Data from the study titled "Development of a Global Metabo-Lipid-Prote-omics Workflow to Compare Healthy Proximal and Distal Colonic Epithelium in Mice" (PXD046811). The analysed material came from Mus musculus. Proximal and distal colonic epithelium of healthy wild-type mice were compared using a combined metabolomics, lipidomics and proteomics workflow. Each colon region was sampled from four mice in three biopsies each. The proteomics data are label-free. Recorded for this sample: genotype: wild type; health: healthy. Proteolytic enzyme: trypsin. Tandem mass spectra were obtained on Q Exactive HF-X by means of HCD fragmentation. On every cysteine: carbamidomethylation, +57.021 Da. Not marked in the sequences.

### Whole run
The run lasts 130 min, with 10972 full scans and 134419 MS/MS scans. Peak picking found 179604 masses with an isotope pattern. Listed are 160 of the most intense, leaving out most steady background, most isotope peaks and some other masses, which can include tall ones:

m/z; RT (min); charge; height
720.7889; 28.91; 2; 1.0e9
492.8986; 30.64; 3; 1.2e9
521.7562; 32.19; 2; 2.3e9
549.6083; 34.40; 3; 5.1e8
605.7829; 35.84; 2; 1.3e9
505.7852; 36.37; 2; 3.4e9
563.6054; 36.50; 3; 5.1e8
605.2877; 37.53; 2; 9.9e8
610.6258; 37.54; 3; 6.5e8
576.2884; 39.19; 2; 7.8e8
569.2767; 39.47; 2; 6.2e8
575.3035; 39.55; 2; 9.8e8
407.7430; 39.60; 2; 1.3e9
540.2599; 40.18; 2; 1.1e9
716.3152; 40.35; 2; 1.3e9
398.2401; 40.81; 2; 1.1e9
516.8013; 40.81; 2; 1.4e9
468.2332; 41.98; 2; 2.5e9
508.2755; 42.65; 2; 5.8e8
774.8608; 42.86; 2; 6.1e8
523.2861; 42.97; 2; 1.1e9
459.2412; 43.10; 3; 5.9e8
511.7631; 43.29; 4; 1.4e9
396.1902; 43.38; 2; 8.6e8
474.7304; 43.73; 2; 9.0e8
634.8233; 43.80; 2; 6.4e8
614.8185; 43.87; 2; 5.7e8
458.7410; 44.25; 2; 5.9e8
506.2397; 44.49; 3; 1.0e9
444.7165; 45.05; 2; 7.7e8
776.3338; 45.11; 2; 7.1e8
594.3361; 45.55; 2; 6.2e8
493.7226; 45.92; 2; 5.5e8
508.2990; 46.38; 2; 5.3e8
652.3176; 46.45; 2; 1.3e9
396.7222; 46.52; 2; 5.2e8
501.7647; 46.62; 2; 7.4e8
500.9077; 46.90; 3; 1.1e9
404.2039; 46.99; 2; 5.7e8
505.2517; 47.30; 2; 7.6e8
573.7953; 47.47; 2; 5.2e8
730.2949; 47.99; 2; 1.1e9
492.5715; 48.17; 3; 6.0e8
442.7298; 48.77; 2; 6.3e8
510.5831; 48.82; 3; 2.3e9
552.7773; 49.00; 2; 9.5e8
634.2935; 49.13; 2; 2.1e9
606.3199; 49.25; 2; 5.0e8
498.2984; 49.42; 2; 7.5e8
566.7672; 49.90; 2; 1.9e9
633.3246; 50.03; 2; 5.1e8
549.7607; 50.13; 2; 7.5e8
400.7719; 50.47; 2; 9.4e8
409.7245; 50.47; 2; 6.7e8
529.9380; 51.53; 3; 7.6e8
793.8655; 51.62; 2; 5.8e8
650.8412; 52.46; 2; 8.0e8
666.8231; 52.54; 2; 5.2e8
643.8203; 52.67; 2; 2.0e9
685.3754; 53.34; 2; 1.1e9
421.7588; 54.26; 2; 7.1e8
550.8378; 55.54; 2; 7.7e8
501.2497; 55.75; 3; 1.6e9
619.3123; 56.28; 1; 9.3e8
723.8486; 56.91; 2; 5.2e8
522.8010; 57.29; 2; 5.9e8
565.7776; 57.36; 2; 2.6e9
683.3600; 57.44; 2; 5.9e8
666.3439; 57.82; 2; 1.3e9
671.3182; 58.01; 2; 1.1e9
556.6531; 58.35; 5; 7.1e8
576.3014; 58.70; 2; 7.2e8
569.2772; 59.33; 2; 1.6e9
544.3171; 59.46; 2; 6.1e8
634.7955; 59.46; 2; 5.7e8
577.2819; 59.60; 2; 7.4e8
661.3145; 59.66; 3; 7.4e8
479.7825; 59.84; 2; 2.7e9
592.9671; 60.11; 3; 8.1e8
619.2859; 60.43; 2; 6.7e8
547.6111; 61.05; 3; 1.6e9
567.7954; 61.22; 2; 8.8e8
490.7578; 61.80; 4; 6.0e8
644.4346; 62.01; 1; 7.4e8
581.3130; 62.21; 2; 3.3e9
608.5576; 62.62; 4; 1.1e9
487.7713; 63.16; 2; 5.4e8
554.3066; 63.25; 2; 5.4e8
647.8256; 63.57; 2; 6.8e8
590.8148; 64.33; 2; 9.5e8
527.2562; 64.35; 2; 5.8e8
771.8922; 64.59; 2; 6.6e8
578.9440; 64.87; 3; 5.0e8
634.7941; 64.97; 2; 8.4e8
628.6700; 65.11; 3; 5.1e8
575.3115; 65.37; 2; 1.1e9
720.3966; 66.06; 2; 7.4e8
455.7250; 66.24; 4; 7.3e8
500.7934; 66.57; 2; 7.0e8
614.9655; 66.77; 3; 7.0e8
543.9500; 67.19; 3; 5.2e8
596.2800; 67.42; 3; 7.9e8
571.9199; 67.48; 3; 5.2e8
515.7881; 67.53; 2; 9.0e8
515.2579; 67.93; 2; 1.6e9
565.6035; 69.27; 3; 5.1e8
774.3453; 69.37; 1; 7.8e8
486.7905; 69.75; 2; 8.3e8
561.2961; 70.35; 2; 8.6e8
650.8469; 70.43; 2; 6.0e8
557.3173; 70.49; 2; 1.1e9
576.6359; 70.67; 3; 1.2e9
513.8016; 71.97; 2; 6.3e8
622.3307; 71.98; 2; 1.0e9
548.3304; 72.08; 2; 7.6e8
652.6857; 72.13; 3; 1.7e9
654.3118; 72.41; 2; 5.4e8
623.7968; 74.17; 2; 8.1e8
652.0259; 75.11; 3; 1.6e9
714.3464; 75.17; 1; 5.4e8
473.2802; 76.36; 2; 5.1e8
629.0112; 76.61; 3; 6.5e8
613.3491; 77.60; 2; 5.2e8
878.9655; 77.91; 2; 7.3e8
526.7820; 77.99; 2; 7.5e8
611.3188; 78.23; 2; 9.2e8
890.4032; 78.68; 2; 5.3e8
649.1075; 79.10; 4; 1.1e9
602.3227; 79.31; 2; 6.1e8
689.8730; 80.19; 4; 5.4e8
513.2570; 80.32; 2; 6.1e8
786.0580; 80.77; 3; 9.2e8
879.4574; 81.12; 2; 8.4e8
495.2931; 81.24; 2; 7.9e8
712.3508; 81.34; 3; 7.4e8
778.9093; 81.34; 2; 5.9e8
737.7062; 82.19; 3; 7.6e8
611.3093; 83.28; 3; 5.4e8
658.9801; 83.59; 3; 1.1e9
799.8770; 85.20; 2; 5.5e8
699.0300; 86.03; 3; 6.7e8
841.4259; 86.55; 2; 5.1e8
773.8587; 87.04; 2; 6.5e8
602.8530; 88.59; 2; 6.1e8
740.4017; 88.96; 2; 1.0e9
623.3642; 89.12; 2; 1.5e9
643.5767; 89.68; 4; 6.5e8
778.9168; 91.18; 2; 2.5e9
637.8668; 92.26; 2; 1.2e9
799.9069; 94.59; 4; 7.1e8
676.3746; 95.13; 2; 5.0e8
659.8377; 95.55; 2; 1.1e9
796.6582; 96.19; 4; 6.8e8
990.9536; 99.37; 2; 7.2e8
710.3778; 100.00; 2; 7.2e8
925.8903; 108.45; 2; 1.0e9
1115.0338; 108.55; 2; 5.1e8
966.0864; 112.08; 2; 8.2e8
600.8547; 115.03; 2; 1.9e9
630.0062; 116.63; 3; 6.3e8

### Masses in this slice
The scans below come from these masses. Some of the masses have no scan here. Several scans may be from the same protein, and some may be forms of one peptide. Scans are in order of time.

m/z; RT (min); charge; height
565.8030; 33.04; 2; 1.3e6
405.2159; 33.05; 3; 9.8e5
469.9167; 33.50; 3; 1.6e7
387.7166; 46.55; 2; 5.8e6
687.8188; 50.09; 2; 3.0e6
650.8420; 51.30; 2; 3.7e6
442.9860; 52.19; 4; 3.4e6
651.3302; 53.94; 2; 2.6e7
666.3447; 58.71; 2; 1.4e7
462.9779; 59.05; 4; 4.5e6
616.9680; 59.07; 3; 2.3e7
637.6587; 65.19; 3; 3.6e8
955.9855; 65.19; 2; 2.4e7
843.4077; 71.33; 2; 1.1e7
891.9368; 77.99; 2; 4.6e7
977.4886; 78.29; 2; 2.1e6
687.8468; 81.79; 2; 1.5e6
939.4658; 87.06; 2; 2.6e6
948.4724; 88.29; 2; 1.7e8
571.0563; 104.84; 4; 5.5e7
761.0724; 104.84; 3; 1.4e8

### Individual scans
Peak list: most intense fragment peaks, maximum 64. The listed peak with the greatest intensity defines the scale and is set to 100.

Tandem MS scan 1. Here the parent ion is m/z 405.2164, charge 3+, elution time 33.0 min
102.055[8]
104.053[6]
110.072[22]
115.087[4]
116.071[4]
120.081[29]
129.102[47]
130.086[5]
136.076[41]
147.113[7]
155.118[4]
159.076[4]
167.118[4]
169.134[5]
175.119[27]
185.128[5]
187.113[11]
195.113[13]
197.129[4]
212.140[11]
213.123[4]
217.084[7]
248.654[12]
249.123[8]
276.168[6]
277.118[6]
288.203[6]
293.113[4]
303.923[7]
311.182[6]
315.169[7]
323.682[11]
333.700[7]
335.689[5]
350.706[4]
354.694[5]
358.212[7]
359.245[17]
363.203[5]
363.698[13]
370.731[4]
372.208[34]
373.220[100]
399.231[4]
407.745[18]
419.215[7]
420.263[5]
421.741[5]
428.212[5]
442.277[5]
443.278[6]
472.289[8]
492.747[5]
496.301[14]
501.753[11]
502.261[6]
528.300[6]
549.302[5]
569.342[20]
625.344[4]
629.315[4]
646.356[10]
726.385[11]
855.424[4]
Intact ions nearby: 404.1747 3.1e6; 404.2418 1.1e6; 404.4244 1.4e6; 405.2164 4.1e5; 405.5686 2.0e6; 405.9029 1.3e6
Assignment: T(-h2o)KFETEHALR (confidence 60%) / TKFE(-h2o)TEHALR (confidence 20%)
Too few site-determining ions to place the modification firmly.
From: Keratin, type I cytoskeletal 19 (Krt19, P19001) (or a close relative), if the peptide is right
Fragment annotation (best match): 175.119 [y1]; 288.203 [y2]; 359.245 [y3]; 496.301 [y4]; 248.654 [y4^2+]; 625.344 [y5]; 726.385 [y6]; 363.698 [y6^2+]; 855.424 [y7]; 428.212 [y7^2+]; 501.753 [y8^2+]; 212.140 [b2]; 354.694 [y6-18^2+]; 419.215 [y7-18^2+]; 492.747 [y8-18^2+]; 195.113 [b2-17]; 102.055 [imm(E)]; 110.072 [imm(H)]; 120.081 [imm(F)]

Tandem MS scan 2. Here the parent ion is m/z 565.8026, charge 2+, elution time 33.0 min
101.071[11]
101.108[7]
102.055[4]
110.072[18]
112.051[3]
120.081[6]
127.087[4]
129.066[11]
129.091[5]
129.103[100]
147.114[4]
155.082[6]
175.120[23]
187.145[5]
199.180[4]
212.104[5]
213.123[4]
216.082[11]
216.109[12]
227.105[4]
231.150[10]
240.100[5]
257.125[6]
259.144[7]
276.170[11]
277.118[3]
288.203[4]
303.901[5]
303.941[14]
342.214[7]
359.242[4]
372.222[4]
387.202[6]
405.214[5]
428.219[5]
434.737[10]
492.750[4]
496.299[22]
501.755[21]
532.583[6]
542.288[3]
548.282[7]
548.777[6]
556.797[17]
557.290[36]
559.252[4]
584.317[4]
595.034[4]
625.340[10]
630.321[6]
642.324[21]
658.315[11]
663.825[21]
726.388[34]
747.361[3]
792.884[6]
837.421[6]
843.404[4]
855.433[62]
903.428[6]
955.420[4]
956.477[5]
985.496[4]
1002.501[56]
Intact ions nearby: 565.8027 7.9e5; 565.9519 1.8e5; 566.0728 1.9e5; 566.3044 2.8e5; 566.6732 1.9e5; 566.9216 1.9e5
Assignment: KFETEHALR (confidence 99%)
From: Keratin, type I cytoskeletal 19 (Krt19, P19001) (or a close relative)
Fragment annotation: 175.120 [y1]; 288.203 [y2]; 359.242 [y3]; 496.299 [y4]; 625.340 [y5]; 726.388 [y6]; 855.433 [y7]; 428.219 [y7^2+]; 1002.501 [y8]; 501.755 [y8^2+]; 276.170 [b2]; 405.214 [b3]; 843.404 [b7]; 956.477 [b8]; 342.214 [y3-17]; 837.421 [y7-18]; 492.750 [y8-18^2+]; 259.144 [b2-17]; 387.202 [b3-18]; 101.108 [a1]; 556.797 [parent-18^2+]; 557.290 [parent-17^2+]; 277.118 [internal FE]; 102.055 [imm(E)]; 110.072 [imm(H)]; 120.081 [imm(F)]

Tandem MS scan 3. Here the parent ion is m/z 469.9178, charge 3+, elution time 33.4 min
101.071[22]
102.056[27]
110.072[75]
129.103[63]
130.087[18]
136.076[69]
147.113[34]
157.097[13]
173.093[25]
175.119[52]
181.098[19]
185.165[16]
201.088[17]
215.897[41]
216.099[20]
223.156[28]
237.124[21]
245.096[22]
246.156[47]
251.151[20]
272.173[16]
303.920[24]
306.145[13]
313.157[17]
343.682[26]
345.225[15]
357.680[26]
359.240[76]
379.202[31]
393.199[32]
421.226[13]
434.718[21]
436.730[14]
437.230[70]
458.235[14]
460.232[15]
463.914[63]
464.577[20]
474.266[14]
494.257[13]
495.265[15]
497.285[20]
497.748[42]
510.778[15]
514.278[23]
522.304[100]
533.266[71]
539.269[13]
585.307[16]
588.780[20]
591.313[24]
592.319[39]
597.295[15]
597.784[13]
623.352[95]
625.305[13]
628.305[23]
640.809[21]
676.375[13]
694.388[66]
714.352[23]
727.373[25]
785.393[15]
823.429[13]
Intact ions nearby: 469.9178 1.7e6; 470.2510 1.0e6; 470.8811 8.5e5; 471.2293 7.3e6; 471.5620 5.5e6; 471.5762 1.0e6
Assignment: NRKDAEATYLAR (confidence 99%)
From: Keratin, type I cytoskeletal 19 (Krt19, P19001) (or a close relative)
Fragment annotation: 175.119 [y1]; 246.156 [y2]; 359.240 [y3]; 522.304 [y4]; 623.352 [y5]; 694.388 [y6]; 823.429 [y7]; 514.278 [b4]; 585.307 [b5]; 714.352 [b6]; 357.680 [b6^2+]; 785.393 [b7]; 393.199 [b7^2+]; 676.375 [y6-18]; 434.718 [b8-18^2+]; 463.914 [parent-18^3+]; 102.056 [imm(E)]; 136.076 [imm(Y)]

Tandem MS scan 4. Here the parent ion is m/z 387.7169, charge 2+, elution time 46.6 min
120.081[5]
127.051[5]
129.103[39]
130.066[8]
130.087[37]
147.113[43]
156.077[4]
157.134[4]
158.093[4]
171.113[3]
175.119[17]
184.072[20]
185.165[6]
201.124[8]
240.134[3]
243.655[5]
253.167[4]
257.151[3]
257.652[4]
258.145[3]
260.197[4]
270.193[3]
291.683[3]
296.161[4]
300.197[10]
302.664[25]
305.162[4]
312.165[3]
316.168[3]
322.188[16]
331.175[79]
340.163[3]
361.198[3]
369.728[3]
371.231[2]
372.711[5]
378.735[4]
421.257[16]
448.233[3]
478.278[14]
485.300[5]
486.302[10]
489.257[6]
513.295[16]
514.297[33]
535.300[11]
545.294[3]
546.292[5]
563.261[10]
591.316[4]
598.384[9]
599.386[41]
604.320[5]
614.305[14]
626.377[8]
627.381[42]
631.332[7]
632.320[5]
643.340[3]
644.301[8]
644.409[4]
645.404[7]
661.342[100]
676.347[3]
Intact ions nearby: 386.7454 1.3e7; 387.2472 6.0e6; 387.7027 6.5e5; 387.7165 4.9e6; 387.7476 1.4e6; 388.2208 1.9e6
Assignment: IGS(-h2o)GGVFR (confidence 90%)
From: Keratin, type I cytoskeletal 19 (Krt19, P19001) (or a close relative)
Fragment annotation: 175.119 [y1]; 322.188 [y2]; 421.257 [y3]; 478.278 [y4]; 535.300 [y5]; 604.320 [y6]; 302.664 [y6^2+]; 661.342 [y7]; 331.175 [y7^2+]; 171.113 [b2]; 240.134 [b3]; 158.093 [y1-17]; 305.162 [y2-17]; 184.072 [internal GS(-h2o)G]; 120.081 [imm(F)]

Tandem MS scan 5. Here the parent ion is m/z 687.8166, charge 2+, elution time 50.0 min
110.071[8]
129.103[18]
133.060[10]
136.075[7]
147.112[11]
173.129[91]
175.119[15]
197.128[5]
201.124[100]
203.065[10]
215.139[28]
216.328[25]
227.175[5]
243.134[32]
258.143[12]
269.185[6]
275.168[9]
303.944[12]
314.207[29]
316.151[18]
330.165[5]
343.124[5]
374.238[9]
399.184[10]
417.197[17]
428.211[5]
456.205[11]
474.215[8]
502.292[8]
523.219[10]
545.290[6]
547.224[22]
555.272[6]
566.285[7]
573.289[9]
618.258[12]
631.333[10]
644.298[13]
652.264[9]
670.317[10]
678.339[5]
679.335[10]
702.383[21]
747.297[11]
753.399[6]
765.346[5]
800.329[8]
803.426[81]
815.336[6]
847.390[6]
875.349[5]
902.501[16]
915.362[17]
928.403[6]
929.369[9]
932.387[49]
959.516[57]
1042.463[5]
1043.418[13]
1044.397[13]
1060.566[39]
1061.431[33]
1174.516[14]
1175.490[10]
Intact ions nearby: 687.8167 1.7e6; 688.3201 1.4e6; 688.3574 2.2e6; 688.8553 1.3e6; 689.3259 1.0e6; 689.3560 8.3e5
Assignment: SLLEGQEAHYNN (confidence 99%)
From: Keratin, type I cytoskeletal 19 (Krt19, P19001) (or a close relative)
Fragment annotation: 133.060 [y1]; 547.224 [y4]; 618.258 [y5]; 747.297 [y6]; 875.349 [y7]; 932.387 [y8]; 1061.431 [y9]; 1174.516 [y10]; 644.298 [y11^2+]; 201.124 [b2]; 314.207 [b3]; 915.362 [y8-17]; 1043.418 [y9-18]; 1044.397 [y9-17]; 173.129 [a2]; 215.139 [internal LE-28]; 227.175 [internal LL]; 243.134 [internal LE]; 428.211 [internal LEGQ]; 110.071 [imm(H)]; 136.075 [imm(Y)]

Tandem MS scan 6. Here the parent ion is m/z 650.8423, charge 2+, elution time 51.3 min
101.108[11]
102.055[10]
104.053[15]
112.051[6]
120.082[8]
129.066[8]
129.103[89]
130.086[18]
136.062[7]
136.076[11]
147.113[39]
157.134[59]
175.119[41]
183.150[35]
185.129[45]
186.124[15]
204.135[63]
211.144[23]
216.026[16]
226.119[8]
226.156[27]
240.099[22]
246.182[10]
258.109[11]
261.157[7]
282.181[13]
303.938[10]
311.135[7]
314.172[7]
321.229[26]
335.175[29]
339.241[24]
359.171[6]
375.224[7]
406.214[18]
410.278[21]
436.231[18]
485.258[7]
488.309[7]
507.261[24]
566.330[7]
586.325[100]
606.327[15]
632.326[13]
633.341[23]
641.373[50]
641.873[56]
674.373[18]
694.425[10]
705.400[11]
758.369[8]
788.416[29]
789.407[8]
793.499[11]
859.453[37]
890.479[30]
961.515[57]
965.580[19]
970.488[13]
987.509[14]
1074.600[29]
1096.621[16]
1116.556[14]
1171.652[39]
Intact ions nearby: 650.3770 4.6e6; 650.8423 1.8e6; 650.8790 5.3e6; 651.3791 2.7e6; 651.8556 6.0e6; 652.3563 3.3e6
Assignment: ALEQANGELEVK (confidence 99%)
From: Keratin, type I cytoskeletal 19 (Krt19, P19001) (or a close relative)
Fragment annotation: 147.113 [y1]; 246.182 [y2]; 375.224 [y3]; 488.309 [y4]; 674.373 [y6]; 788.416 [y7]; 859.453 [y8]; 987.509 [y9]; 1116.556 [y10]; 185.129 [b2]; 314.172 [b3]; 129.103 [y1-18]; 130.086 [y1-17]; 970.488 [y9-17]; 485.258 [y9-18^2+]; 157.134 [a2]; 101.108 [imm(K)]; 102.055 [imm(E)]
Likely co-fragmented peptide: KPIAGQVVTAMGK [z=2] - 204.135 [y2]; 226.156 [b2]; 335.175 [y3]; 339.241 [b3]; 406.214 [y4]; 410.278 [b4]; 507.261 [y5]; 606.327 [y6]; 694.425 [b7]; 705.400 [y7]; 793.499 [b8]; 890.479 [y9]; 961.515 [y10]; 965.580 [b10]; 1074.600 [y11]; 1096.621 [b11]; 1171.652 [y12]

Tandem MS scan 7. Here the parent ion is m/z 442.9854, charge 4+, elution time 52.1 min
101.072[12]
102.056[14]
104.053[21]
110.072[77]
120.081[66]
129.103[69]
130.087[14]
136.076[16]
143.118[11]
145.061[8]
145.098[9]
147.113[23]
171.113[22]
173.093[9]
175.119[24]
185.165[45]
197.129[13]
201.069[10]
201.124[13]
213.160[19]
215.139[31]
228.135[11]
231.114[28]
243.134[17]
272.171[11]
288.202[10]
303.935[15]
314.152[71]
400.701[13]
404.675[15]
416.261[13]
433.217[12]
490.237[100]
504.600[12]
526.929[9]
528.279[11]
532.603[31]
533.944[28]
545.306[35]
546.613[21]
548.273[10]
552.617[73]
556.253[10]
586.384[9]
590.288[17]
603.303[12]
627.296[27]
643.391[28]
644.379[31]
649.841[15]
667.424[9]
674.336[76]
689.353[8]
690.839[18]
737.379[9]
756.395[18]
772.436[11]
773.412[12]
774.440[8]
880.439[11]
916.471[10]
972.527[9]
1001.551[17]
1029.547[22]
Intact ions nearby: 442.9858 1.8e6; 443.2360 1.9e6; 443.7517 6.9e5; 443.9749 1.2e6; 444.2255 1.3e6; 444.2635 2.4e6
Assignment: IGSGGVFRAPSIHGGSGGR (confidence 99%)
From: Keratin, type I cytoskeletal 19 (Krt19, P19001) (or a close relative)
Fragment annotation: 175.119 [y1]; 433.217 [y5]; 490.237 [y6]; 627.296 [y7]; 314.152 [y7^2+]; 649.841 [y13^2+]; 756.395 [y16^2+]; 504.600 [y16^3+]; 552.617 [y18^3+]; 171.113 [b2]; 1029.547 [b11]; 143.118 [a2]; 1001.551 [a11]; 110.072 [imm(H)]; 120.081 [imm(F)]

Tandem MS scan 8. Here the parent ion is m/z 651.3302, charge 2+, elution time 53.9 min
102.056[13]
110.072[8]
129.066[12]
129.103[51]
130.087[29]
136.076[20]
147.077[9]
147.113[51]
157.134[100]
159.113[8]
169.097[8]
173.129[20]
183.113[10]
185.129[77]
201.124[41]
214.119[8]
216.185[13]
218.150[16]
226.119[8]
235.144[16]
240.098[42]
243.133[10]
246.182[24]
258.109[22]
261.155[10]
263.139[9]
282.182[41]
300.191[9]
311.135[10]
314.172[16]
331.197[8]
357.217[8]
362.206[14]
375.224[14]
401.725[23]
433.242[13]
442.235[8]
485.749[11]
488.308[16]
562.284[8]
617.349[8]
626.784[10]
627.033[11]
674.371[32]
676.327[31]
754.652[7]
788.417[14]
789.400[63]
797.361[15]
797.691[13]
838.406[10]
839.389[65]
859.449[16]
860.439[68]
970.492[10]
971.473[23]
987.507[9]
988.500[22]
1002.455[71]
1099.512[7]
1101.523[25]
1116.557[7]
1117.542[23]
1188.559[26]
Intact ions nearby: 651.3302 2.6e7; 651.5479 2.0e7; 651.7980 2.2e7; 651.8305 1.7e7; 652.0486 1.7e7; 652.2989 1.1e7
Compared with scan 6, this peptide measures about 0.98 Da heavier. The peaks in common include scan 6's b2, b3, y1, y2, y3, y4 and y6. Moved by the same mass: that scan's y7 to 789.400, y8 to 860.439, y9 to 988.500, y10 to 1117.542.
Assignment: ALEQAN(deam)GELEVK (confidence 98%)
From: Keratin, type I cytoskeletal 19 (Krt19, P19001) (or a close relative)
Fragment annotation: 147.113 [y1]; 246.182 [y2]; 375.224 [y3]; 488.308 [y4]; 617.349 [y5]; 674.371 [y6]; 789.400 [y7]; 860.439 [y8]; 988.500 [y9]; 1117.542 [y10]; 185.129 [b2]; 314.172 [b3]; 442.235 [b4]; 129.103 [y1-18]; 130.087 [y1-17]; 357.217 [y3-18]; 970.492 [y9-18]; 971.473 [y9-17]; 485.749 [y9-18^2+]; 157.134 [a2]; 240.098 [internal EQ-18]; 243.133 [internal LE]; 258.109 [internal EQ]; 102.056 [imm(E)]

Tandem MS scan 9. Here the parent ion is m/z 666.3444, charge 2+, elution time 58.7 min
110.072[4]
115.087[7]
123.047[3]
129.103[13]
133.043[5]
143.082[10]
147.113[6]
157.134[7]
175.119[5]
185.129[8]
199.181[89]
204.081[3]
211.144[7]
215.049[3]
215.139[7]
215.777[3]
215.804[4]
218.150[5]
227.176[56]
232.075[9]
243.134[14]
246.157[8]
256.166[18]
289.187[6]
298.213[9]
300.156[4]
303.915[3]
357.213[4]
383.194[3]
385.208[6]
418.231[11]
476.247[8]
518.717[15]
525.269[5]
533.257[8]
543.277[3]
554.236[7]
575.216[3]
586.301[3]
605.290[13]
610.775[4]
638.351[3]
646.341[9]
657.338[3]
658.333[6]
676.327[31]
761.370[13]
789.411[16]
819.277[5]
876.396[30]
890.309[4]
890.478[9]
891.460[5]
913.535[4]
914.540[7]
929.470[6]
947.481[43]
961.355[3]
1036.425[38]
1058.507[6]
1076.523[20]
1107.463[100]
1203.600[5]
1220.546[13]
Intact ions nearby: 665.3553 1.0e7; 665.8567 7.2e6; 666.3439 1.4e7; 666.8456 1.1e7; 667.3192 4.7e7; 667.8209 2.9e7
Assignment: AALEGTLAETEAR (confidence 99%)
From: Keratin, type I cytoskeletal 19 (Krt19, P19001) (or a close relative)
Fragment annotation: 175.119 [y1]; 246.157 [y2]; 476.247 [y4]; 605.290 [y5]; 676.327 [y6]; 789.411 [y7]; 947.481 [y9]; 1076.523 [y10]; 143.082 [b2]; 256.166 [b3]; 385.208 [b4]; 543.277 [b6]; 929.470 [y9-18]; 1058.507 [y10-18]; 586.301 [y11-18^2+]; 525.269 [b6-18]; 638.351 [b7-18]; 115.087 [a2]; 357.213 [a4]; 657.338 [parent-18^2+]; 300.156 [internal LEG]
Likely co-fragmented peptide: ILACDDLDEAAK [z=2] - 147.113 [y1]; 218.150 [y2]; 227.176 [b2]; 289.187 [y3]; 298.213 [b3]; 418.231 [y4]; 533.257 [y5]; 646.341 [y6]; 761.370 [y7]; 876.396 [y8]; 1036.425 [y9]; 1107.463 [y10]; 1220.546 [y11]

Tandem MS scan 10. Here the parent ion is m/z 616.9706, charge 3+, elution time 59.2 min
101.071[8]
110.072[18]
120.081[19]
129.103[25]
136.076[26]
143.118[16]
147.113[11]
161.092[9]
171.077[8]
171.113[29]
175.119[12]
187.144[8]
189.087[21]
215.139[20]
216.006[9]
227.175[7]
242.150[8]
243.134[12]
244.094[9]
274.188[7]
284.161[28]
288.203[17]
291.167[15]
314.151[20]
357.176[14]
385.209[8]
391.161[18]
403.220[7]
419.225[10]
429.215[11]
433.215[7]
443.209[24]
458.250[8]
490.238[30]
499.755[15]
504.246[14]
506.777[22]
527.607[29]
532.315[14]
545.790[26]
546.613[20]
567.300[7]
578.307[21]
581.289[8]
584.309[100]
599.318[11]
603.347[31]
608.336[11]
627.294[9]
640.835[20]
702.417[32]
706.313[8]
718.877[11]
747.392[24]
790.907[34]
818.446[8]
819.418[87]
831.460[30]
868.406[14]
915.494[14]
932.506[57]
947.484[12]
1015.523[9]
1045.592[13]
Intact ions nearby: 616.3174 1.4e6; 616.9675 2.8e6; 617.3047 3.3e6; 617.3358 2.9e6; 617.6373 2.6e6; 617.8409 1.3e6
Compared with scan 7, the neutral mass is about 79.98 Da heavier. The peaks in common include scan 7's b2, y1, y5, y6, y7 and y7^2+.
Assignment: IGSGGVFRAPS(ph)IHGGSGGR (confidence 90%)
From: Keratin, type I cytoskeletal 19 (Krt19, P19001) (or a close relative)
Fragment annotation: 175.119 [y1]; 433.215 [y5]; 490.238 [y6]; 627.294 [y7]; 314.151 [y7^2+]; 868.406 [y18^2+]; 171.113 [b2]; 567.300 [y12-98^2+]; 640.835 [y13-98^2+]; 718.877 [y15-98^2+]; 747.392 [y16-98^2+]; 790.907 [y17-98^2+]; 819.418 [y18-98^2+]; 143.118 [a2]; 584.309 [parent-98^3+]; 110.072 [imm(H)]; 120.081 [imm(F)]

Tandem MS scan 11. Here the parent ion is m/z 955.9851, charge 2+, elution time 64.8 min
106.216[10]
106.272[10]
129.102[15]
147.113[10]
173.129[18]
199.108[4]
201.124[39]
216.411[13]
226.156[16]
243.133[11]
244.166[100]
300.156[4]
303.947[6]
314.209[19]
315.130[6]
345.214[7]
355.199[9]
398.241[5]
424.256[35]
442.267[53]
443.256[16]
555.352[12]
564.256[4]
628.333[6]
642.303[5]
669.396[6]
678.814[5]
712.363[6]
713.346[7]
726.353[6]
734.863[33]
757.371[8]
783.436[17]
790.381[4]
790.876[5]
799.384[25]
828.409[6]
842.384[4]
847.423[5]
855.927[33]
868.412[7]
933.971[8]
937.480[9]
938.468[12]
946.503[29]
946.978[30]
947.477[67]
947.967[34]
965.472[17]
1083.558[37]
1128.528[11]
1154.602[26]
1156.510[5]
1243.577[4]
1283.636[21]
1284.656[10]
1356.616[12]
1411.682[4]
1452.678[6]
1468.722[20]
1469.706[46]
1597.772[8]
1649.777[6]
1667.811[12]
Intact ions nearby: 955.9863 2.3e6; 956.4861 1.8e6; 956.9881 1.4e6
Against scan 5, the neutral mass is about 536.34 Da heavier. The peaks in common include that scan's b2 and b3. Moved by the same mass: scan 5's y1 to 669.396 (y6 here), y4 to 1083.558 (y9 here), y5 to 1154.602 (y10 here), y6 to 1283.636 (y11 here), y7 to 1411.682 (y12 here).
Assignment: SLLEGQEAHYNNLPTPK (confidence 99%)
From: Keratin, type I cytoskeletal 19 (Krt19, P19001) (or a close relative)
Fragment annotation: 147.113 [y1]; 244.166 [y2]; 345.214 [y3]; 442.267 [y4]; 555.352 [y5]; 669.396 [y6]; 783.436 [y7]; 946.503 [y8]; 1083.558 [y9]; 1154.602 [y10]; 1283.636 [y11]; 1411.682 [y12]; 1468.722 [y13]; 734.863 [y13^2+]; 1597.772 [y14]; 799.384 [y14^2+]; 855.927 [y15^2+]; 201.124 [b2]; 314.209 [b3]; 443.256 [b4]; 628.333 [b6]; 757.371 [b7]; 828.409 [b8]; 965.472 [b9]; 1128.528 [b10]; 1356.616 [b12]; 678.814 [b12^2+]; 1469.706 [b13]; 1667.811 [b15]; 129.102 [y1-18]; 226.156 [y2-18]; 424.256 [y4-18]; 790.381 [y14-18^2+]; 790.876 [y14-17^2+]; 847.423 [y15-17^2+]; 1452.678 [b13-17]; 726.353 [b13-18^2+]; 1649.777 [b15-18]; 173.129 [a2]; 937.480 [a9]; 946.978 [parent-18^2+]; 947.477 [parent-17^2+]; 199.108 [internal PT]; 243.133 [internal LE]; 300.156 [internal LEG]; 315.130 [internal EGQ]

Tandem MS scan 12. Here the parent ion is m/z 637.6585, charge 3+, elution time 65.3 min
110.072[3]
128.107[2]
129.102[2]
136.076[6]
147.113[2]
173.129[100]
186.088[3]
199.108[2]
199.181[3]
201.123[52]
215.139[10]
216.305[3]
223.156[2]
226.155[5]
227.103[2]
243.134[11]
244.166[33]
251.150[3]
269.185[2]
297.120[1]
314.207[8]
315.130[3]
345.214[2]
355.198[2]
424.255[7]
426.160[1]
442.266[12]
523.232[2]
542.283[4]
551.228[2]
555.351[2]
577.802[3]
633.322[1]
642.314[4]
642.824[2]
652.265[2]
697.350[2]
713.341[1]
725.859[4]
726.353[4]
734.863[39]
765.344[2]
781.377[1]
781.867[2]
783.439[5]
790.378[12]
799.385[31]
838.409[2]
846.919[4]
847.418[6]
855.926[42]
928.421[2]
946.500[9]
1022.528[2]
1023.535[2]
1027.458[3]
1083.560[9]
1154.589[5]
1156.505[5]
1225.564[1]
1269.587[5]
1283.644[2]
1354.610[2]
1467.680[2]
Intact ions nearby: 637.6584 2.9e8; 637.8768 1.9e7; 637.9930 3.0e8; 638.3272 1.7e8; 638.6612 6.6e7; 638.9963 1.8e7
Same neutral mass as scan 11, in a different charge state and at about the same time. The peaks in common include that scan's y7, y8, y9, y10, y11, y13^2+, y14^2+ and y15^2+.
Assignment: SLLEGQEAHYNNLPTPK (confidence 99%)
From: Keratin, type I cytoskeletal 19 (Krt19, P19001) (or a close relative)
Fragment annotation: 147.113 [y1]; 244.166 [y2]; 345.214 [y3]; 442.266 [y4]; 555.351 [y5]; 783.439 [y7]; 946.500 [y8]; 1083.560 [y9]; 542.283 [y9^2+]; 1154.589 [y10]; 577.802 [y10^2+]; 1283.644 [y11]; 734.863 [y13^2+]; 799.385 [y14^2+]; 855.926 [y15^2+]; 201.123 [b2]; 314.207 [b3]; 129.102 [y1-18]; 226.155 [y2-18]; 424.255 [y4-18]; 633.322 [y11-18^2+]; 697.350 [y12-18^2+]; 725.859 [y13-18^2+]; 790.378 [y14-18^2+]; 846.919 [y15-18^2+]; 847.418 [y15-17^2+]; 726.353 [b13-18^2+]; 173.129 [a2]; 186.088 [internal GQ]; 199.108 [internal PT]; 215.139 [internal LE-28]; 243.134 [internal LE]; 297.120 [internal EGQ-18]; 315.130 [internal EGQ]; 110.072 [imm(H)]; 136.076 [imm(Y)]

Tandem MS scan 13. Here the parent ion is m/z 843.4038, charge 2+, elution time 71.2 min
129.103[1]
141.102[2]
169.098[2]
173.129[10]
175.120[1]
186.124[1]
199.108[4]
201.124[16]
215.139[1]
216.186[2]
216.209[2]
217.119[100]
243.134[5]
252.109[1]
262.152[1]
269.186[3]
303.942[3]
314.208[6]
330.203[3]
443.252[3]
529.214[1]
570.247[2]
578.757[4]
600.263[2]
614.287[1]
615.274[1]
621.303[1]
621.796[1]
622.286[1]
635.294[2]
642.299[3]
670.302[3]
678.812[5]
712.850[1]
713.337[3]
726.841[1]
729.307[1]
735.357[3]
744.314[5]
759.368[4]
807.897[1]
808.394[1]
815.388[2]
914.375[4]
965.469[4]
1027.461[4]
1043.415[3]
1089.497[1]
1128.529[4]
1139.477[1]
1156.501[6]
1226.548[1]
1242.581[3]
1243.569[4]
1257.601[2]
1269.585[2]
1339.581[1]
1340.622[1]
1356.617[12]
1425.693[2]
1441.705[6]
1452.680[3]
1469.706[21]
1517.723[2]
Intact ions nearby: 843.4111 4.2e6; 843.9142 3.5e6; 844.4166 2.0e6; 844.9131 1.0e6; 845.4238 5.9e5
Relative to scan 12, this peptide measures about 225.16 Da lighter. Recurring here: that scan's b2 and b3. Shifted by that mass, divided by the ion's charge: scan 12's y13^2+ to 622.286 (y11^2+ here).
Assignment: SLLEGQEAHYNNLPT (confidence 90%)
From: Keratin, type I cytoskeletal 19 (Krt19, P19001) (or a close relative)
Fragment annotation: 217.119 [y2]; 330.203 [y3]; 1243.569 [y11]; 622.286 [y11^2+]; 201.124 [b2]; 314.208 [b3]; 443.252 [b4]; 965.469 [b9]; 1128.529 [b10]; 1242.581 [b11]; 621.796 [b11^2+]; 1356.617 [b12]; 678.812 [b12^2+]; 1469.706 [b13]; 735.357 [b13^2+]; 199.108 [y2-18]; 1226.548 [y11-17]; 1339.581 [b12-17]; 670.302 [b12-17^2+]; 1452.680 [b13-17]; 726.841 [b13-17^2+]; 173.129 [a2]; 1441.705 [a13]; 215.139 [internal LE-28]; 243.134 [internal LE]; 529.214 [internal HYNN]

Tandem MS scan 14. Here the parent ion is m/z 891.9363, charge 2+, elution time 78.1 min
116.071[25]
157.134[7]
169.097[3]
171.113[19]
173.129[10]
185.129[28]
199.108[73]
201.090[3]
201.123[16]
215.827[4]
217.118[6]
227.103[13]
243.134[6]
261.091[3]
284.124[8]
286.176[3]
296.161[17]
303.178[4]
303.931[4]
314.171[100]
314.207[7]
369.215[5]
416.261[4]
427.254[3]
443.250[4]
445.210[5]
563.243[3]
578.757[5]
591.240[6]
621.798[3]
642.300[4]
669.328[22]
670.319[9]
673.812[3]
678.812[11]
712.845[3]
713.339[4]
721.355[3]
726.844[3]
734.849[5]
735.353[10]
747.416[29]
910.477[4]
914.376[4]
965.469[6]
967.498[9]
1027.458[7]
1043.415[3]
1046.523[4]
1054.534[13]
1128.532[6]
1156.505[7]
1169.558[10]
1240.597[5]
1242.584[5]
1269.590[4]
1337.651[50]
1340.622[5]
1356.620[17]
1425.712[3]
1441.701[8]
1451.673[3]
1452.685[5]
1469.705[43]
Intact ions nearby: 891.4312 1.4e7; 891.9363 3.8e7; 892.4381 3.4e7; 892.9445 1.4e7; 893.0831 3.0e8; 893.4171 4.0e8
Relative to scan 13, the neutral mass is about 97.06 Da heavier. Shared peaks include scan 13's b9, b10, b11, b11^2+, b12, b12^2+, b13 and b13^2+. Moved by the same mass: scan 13's y11 to 1340.622 (y12 here).
Assignment: SLLEGQEAHYNNLPTP (confidence 99%)
From: Keratin, type I cytoskeletal 19 (Krt19, P19001) (or a close relative)
Fragment annotation: 116.071 [y1]; 217.118 [y2]; 314.171 [y3]; 427.254 [y4]; 642.300 [y11^2+]; 1340.622 [y12]; 201.123 [b2]; 314.207 [b3]; 443.250 [b4]; 965.469 [b9]; 1128.532 [b10]; 1242.584 [b11]; 621.798 [b11^2+]; 1356.620 [b12]; 678.812 [b12^2+]; 1469.705 [b13]; 735.353 [b13^2+]; 199.108 [y2-18]; 296.161 [y3-18]; 1452.685 [b13-17]; 726.844 [b13-17^2+]; 173.129 [a2]; 1441.701 [a13]; 243.134 [internal LE]

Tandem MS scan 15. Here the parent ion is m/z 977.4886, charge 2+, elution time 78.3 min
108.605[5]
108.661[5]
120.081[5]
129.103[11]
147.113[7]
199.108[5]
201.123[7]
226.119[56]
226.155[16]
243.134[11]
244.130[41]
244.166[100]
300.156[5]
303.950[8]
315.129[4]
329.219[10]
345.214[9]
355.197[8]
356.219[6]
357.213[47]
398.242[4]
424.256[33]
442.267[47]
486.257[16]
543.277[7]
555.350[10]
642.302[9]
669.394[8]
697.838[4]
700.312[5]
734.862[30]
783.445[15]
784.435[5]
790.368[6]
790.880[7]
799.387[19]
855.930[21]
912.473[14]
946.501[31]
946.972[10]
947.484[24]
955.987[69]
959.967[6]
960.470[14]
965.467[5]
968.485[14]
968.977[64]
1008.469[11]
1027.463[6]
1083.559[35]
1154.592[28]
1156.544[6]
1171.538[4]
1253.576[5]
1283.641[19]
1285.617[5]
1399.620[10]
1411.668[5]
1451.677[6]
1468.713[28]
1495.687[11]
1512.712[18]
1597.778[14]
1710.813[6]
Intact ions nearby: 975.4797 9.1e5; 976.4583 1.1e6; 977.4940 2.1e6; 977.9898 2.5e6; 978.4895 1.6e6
Relative to scan 11, the neutral mass is about 43.01 Da heavier. The peaks in common include that scan's y9, y10, y11, y13, y13^2+, y14, y14^2+ and y15^2+. Shifted by that mass: that scan's b2 to 244.130, b3 to 357.213, b4 to 486.257, b9 to 1008.469, b10 to 1171.538.
Assignment: (carb)-SLLEGQEAHYNNLPTPK (confidence 90%)
From: Keratin, type I cytoskeletal 19 (Krt19, P19001) (or a close relative)
Fragment annotation: 147.113 [y1]; 244.166 [y2]; 345.214 [y3]; 442.267 [y4]; 555.350 [y5]; 669.394 [y6]; 783.445 [y7]; 946.501 [y8]; 1083.559 [y9]; 1154.592 [y10]; 1283.641 [y11]; 1468.713 [y13]; 734.862 [y13^2+]; 1597.778 [y14]; 799.387 [y14^2+]; 855.930 [y15^2+]; 912.473 [y16^2+]; 244.130 [b2]; 357.213 [b3]; 486.257 [b4]; 543.277 [b5]; 1008.469 [b9]; 1171.538 [b10]; 1399.620 [b12]; 700.312 [b12^2+]; 1512.712 [b13]; 1710.813 [b15]; 129.103 [y1-18]; 226.155 [y2-18]; 424.256 [y4-18]; 697.838 [y12-17^2+]; 790.880 [y14-17^2+]; 226.119 [b2-18]; 1495.687 [b13-17]; 329.219 [a3]; 968.485 [parent-18^2+]; 968.977 [parent-17^2+]; 199.108 [internal PT]; 243.134 [internal LE]; 300.156 [internal LEG]; 315.129 [internal EGQ]; 356.219 [internal LLE]

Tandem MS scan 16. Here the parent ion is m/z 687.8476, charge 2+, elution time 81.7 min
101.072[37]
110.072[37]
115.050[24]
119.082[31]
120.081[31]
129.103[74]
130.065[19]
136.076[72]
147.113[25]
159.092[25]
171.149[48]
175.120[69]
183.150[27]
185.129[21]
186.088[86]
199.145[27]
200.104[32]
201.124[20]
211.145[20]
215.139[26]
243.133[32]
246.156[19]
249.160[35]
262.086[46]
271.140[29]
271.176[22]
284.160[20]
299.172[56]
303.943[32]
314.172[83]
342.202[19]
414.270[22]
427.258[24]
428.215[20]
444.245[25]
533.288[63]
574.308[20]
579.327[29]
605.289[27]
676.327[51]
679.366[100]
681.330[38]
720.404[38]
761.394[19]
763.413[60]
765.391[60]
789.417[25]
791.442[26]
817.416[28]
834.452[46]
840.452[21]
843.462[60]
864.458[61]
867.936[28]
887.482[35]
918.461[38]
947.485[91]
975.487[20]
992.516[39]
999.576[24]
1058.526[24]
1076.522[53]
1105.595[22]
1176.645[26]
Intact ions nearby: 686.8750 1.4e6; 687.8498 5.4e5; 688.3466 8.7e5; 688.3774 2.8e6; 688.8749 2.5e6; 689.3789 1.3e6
Against scan 9, this peptide measures about 43.01 Da heavier. Shared peaks include scan 9's y1, y2, y5, y6, y7, y9 and y10. Moved by the same mass: that scan's b2 to 186.088, b3 to 299.172, b4 to 428.215.
Assignment: (carb)-AALEGTLAETEAR (confidence 85%)
From: Keratin, type I cytoskeletal 19 (Krt19, P19001) (or a close relative)
Fragment annotation: 175.120 [y1]; 246.156 [y2]; 605.289 [y5]; 676.327 [y6]; 789.417 [y7]; 947.485 [y9]; 1076.522 [y10]; 115.050 [b1]; 186.088 [b2]; 299.172 [b3]; 428.215 [b4]; 1058.526 [y10-18]; 271.176 [a3]; 314.172 [internal ALE]

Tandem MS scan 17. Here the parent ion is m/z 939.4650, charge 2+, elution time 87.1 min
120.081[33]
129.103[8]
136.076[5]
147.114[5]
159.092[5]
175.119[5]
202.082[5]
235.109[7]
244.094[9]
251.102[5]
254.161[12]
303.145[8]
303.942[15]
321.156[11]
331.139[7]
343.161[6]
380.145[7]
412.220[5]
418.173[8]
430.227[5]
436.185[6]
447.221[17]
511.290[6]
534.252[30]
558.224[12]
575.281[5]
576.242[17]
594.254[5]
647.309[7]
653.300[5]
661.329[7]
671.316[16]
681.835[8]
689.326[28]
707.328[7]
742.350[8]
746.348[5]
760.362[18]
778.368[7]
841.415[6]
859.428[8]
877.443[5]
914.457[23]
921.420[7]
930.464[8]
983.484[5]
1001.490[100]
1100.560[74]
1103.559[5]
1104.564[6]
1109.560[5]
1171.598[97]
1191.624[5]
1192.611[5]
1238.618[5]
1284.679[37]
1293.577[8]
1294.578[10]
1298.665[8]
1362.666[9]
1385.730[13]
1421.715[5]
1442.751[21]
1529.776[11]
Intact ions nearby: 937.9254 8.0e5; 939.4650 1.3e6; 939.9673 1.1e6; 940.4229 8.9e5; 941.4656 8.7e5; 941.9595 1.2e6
Assignment: GGSFSGTLAVSD(-h2o)GLLSGNEK (confidence 80%)
From: Keratin, type I cytoskeletal 19 (Krt19, P19001) (or a close relative), if the peptide is right
Fragment annotation: 147.114 [y1]; 447.221 [y4]; 534.252 [y5]; 914.457 [y9]; 1001.490 [y10]; 1100.560 [y11]; 1171.598 [y12]; 1284.679 [y13]; 1385.730 [y14]; 1442.751 [y15]; 1529.776 [y16]; 202.082 [b3]; 436.185 [b5]; 594.254 [b7]; 707.328 [b8]; 778.368 [b9]; 877.443 [b10]; 129.103 [y1-18]; 983.484 [y10-18]; 331.139 [b4-18]; 418.173 [b5-18]; 576.242 [b7-18]; 689.326 [b8-18]; 760.362 [b9-18]; 859.428 [b10-18]; 930.464 [parent-18^2+]; 235.109 [internal SF]; 244.094 [internal NE]; 120.081 [imm(F)]

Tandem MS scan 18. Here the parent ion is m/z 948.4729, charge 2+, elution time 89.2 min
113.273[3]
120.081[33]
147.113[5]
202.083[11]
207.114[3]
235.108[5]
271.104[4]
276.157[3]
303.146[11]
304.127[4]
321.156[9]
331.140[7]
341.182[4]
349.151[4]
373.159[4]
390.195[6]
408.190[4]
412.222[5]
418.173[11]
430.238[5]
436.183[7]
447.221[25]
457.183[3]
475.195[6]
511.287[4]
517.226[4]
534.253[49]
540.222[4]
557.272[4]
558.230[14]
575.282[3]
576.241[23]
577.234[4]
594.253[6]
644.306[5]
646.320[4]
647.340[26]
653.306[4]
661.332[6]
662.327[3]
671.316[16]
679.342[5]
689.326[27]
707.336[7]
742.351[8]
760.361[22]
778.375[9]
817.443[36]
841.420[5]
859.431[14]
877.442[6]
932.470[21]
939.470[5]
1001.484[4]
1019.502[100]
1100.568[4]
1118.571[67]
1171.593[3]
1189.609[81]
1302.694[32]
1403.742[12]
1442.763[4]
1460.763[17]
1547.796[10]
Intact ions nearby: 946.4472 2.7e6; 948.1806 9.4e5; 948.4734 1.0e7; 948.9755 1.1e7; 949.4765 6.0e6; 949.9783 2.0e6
Assignment: GGSFSGTLAVSDGLLSGNEK (confidence 99%)
From: Keratin, type I cytoskeletal 19 (Krt19, P19001) (or a close relative)
Fragment annotation: 147.113 [y1]; 276.157 [y2]; 390.195 [y3]; 447.221 [y4]; 534.253 [y5]; 647.340 [y6]; 817.443 [y8]; 932.470 [y9]; 1019.502 [y10]; 1118.571 [y11]; 1189.609 [y12]; 1302.694 [y13]; 1403.742 [y14]; 1460.763 [y15]; 1547.796 [y16]; 202.083 [b3]; 349.151 [b4]; 436.183 [b5]; 594.253 [b7]; 707.336 [b8]; 778.375 [b9]; 877.442 [b10]; 517.226 [y5-17]; 1001.484 [y10-18]; 1100.568 [y11-18]; 1171.593 [y12-18]; 1442.763 [y15-18]; 331.140 [b4-18]; 418.173 [b5-18]; 475.195 [b6-18]; 576.241 [b7-18]; 689.326 [b8-18]; 760.361 [b9-18]; 859.431 [b10-18]; 321.156 [a4]; 408.190 [a5]; 679.342 [a8]; 939.470 [parent-18^2+]; 207.114 [internal SF-28]; 235.108 [internal SF]; 120.081 [imm(F)]

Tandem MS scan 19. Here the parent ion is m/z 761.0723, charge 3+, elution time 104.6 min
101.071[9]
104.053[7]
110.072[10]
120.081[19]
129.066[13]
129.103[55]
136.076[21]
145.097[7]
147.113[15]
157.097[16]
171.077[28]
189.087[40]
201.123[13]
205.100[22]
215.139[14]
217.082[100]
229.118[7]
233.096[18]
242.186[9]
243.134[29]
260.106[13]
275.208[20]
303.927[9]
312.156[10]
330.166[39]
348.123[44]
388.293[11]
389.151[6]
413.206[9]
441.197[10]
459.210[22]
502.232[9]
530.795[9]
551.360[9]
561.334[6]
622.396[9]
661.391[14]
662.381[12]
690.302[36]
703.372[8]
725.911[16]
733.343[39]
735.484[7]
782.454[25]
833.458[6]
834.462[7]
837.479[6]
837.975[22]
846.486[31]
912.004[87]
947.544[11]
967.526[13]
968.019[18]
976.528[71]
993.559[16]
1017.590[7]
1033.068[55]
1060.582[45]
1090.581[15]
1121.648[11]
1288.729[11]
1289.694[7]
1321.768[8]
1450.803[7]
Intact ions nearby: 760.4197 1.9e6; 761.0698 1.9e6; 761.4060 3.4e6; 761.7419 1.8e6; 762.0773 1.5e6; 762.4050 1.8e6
Assignment: TDLEMQIESLKEELAYLKK (confidence 99%)
From: Keratin, type I cytoskeletal 19 (Krt19, P19001) (or a close relative)
Fragment annotation: 147.113 [y1]; 275.208 [y2]; 388.293 [y3]; 551.360 [y4]; 622.396 [y5]; 735.484 [y6]; 993.559 [y8]; 1121.648 [y9]; 561.334 [y9^2+]; 1321.768 [y11]; 661.391 [y11^2+]; 1450.803 [y12]; 725.911 [y12^2+]; 782.454 [y13^2+]; 846.486 [y14^2+]; 912.004 [y15^2+]; 976.528 [y16^2+]; 1033.068 [y17^2+]; 1090.581 [y18^2+]; 217.082 [b2]; 330.166 [b3]; 459.210 [b4]; 129.103 [y1-18]; 837.479 [y14-18^2+]; 837.975 [y14-17^2+]; 967.526 [y16-18^2+]; 968.019 [y16-17^2+]; 312.156 [b3-18]; 441.197 [b4-18]; 189.087 [a2]; 201.123 [internal SL]; 215.139 [internal LE-28]; 229.118 [internal DL]; 242.186 [internal LK]; 243.134 [internal LE]; 260.106 [internal MQ]; 389.151 [internal EMQ]; 502.232 [internal LEMQ]; 101.071 [imm(Q)]; 104.053 [imm(M)]; 136.076 [imm(Y)]

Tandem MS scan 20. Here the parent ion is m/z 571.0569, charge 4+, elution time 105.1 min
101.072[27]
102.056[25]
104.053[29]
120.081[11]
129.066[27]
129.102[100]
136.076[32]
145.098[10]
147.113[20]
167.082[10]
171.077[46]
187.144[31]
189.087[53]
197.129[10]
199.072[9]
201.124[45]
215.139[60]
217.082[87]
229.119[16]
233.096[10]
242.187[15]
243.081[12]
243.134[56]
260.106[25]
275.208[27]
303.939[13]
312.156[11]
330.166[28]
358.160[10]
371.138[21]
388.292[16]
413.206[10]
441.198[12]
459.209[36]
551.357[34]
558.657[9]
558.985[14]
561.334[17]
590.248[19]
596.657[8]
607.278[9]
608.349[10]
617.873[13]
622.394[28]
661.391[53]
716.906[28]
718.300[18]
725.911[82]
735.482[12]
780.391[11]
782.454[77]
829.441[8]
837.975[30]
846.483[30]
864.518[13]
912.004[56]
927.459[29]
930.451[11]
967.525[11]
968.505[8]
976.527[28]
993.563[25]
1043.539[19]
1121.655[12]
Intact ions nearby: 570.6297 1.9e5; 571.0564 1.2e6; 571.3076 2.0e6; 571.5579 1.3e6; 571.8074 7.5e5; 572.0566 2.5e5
The same neutral mass as scan 19, at another charge. Shared peaks include scan 19's y9, y9^2+, y11^2+, y12^2+, y13^2+, y14^2+, y15^2+ and y16^2+.
Assignment: TDLEMQIESLKEELAYLKK (confidence 99%)
From: Keratin, type I cytoskeletal 19 (Krt19, P19001) (or a close relative)
Fragment annotation: 147.113 [y1]; 275.208 [y2]; 388.292 [y3]; 551.357 [y4]; 622.394 [y5]; 735.482 [y6]; 864.518 [y7]; 993.563 [y8]; 1121.655 [y9]; 561.334 [y9^2+]; 617.873 [y10^2+]; 661.391 [y11^2+]; 725.911 [y12^2+]; 782.454 [y13^2+]; 846.483 [y14^2+]; 912.004 [y15^2+]; 976.527 [y16^2+]; 217.082 [b2]; 330.166 [b3]; 459.209 [b4]; 590.248 [b5]; 718.300 [b6]; 129.102 [y1-18]; 716.906 [y12-18^2+]; 837.975 [y14-17^2+]; 967.525 [y16-18^2+]; 199.072 [b2-18]; 312.156 [b3-18]; 441.198 [b4-18]; 189.087 [a2]; 201.124 [internal SL]; 215.139 [internal LE-28]; 229.119 [internal DL]; 242.187 [internal LK]; 243.134 [internal LE]; 260.106 [internal MQ]; 358.160 [internal DLE]; 101.072 [imm(Q)]; 102.056 [imm(E)]; 104.053 [imm(M)]; 136.076 [imm(Y)]

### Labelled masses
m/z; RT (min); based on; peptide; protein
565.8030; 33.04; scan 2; KFETEHALR; Krt19 (or a close relative)
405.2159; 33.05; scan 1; T(-h2o)KFETEHALR (uncertain); Krt19 (or a close relative), if the peptide is right
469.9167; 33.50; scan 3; NRKDAEATYLAR; Krt19 (or a close relative)
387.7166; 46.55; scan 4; IGS(-h2o)GGVFR; Krt19 (or a close relative)
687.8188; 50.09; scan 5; SLLEGQEAHYNN; Krt19 (or a close relative)
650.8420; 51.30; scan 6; ALEQANGELEVK; Krt19 (or a close relative)
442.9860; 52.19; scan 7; IGSGGVFRAPSIHGGSGGR; Krt19 (or a close relative)
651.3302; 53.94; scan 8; ALEQAN(deam)GELEVK; Krt19 (or a close relative)
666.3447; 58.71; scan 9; AALEGTLAETEAR; Krt19 (or a close relative)
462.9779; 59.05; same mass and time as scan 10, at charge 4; IGSGGVFRAPS(ph)IHGGSGGR; Krt19 (or a close relative)
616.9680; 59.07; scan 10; IGSGGVFRAPS(ph)IHGGSGGR; Krt19 (or a close relative)
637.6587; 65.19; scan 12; SLLEGQEAHYNNLPTPK; Krt19 (or a close relative)
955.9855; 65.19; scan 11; SLLEGQEAHYNNLPTPK; Krt19 (or a close relative)
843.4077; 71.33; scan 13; SLLEGQEAHYNNLPT; Krt19 (or a close relative)
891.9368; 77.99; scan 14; SLLEGQEAHYNNLPTP; Krt19 (or a close relative)
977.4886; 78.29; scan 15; (carb)-SLLEGQEAHYNNLPTPK; Krt19 (or a close relative)
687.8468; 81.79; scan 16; (carb)-AALEGTLAETEAR; Krt19 (or a close relative)
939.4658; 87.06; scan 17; GGSFSGTLAVSD(-h2o)GLLSGNEK (uncertain); Krt19 (or a close relative), if the peptide is right
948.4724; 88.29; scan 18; GGSFSGTLAVSDGLLSGNEK; Krt19 (or a close relative)
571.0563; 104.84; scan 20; TDLEMQIESLKEELAYLKK; Krt19 (or a close relative)
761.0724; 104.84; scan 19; TDLEMQIESLKEELAYLKK; Krt19 (or a close relative)

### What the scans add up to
- Scans 2, 3, 4, 5, 6, 7, 8, 9, 10, 11, 12, 13, 14, 15, 16, 18, 19 and 20: 12 peptides of Keratin, type I cytoskeletal 19 (Krt19, P19001). These scans cover residues 25-43, 65-84, 103-114, 171-179, 201-219, 266-277, 321-333 and 385-401 of its 403 residues. Scans 1 and 17 may belong here too.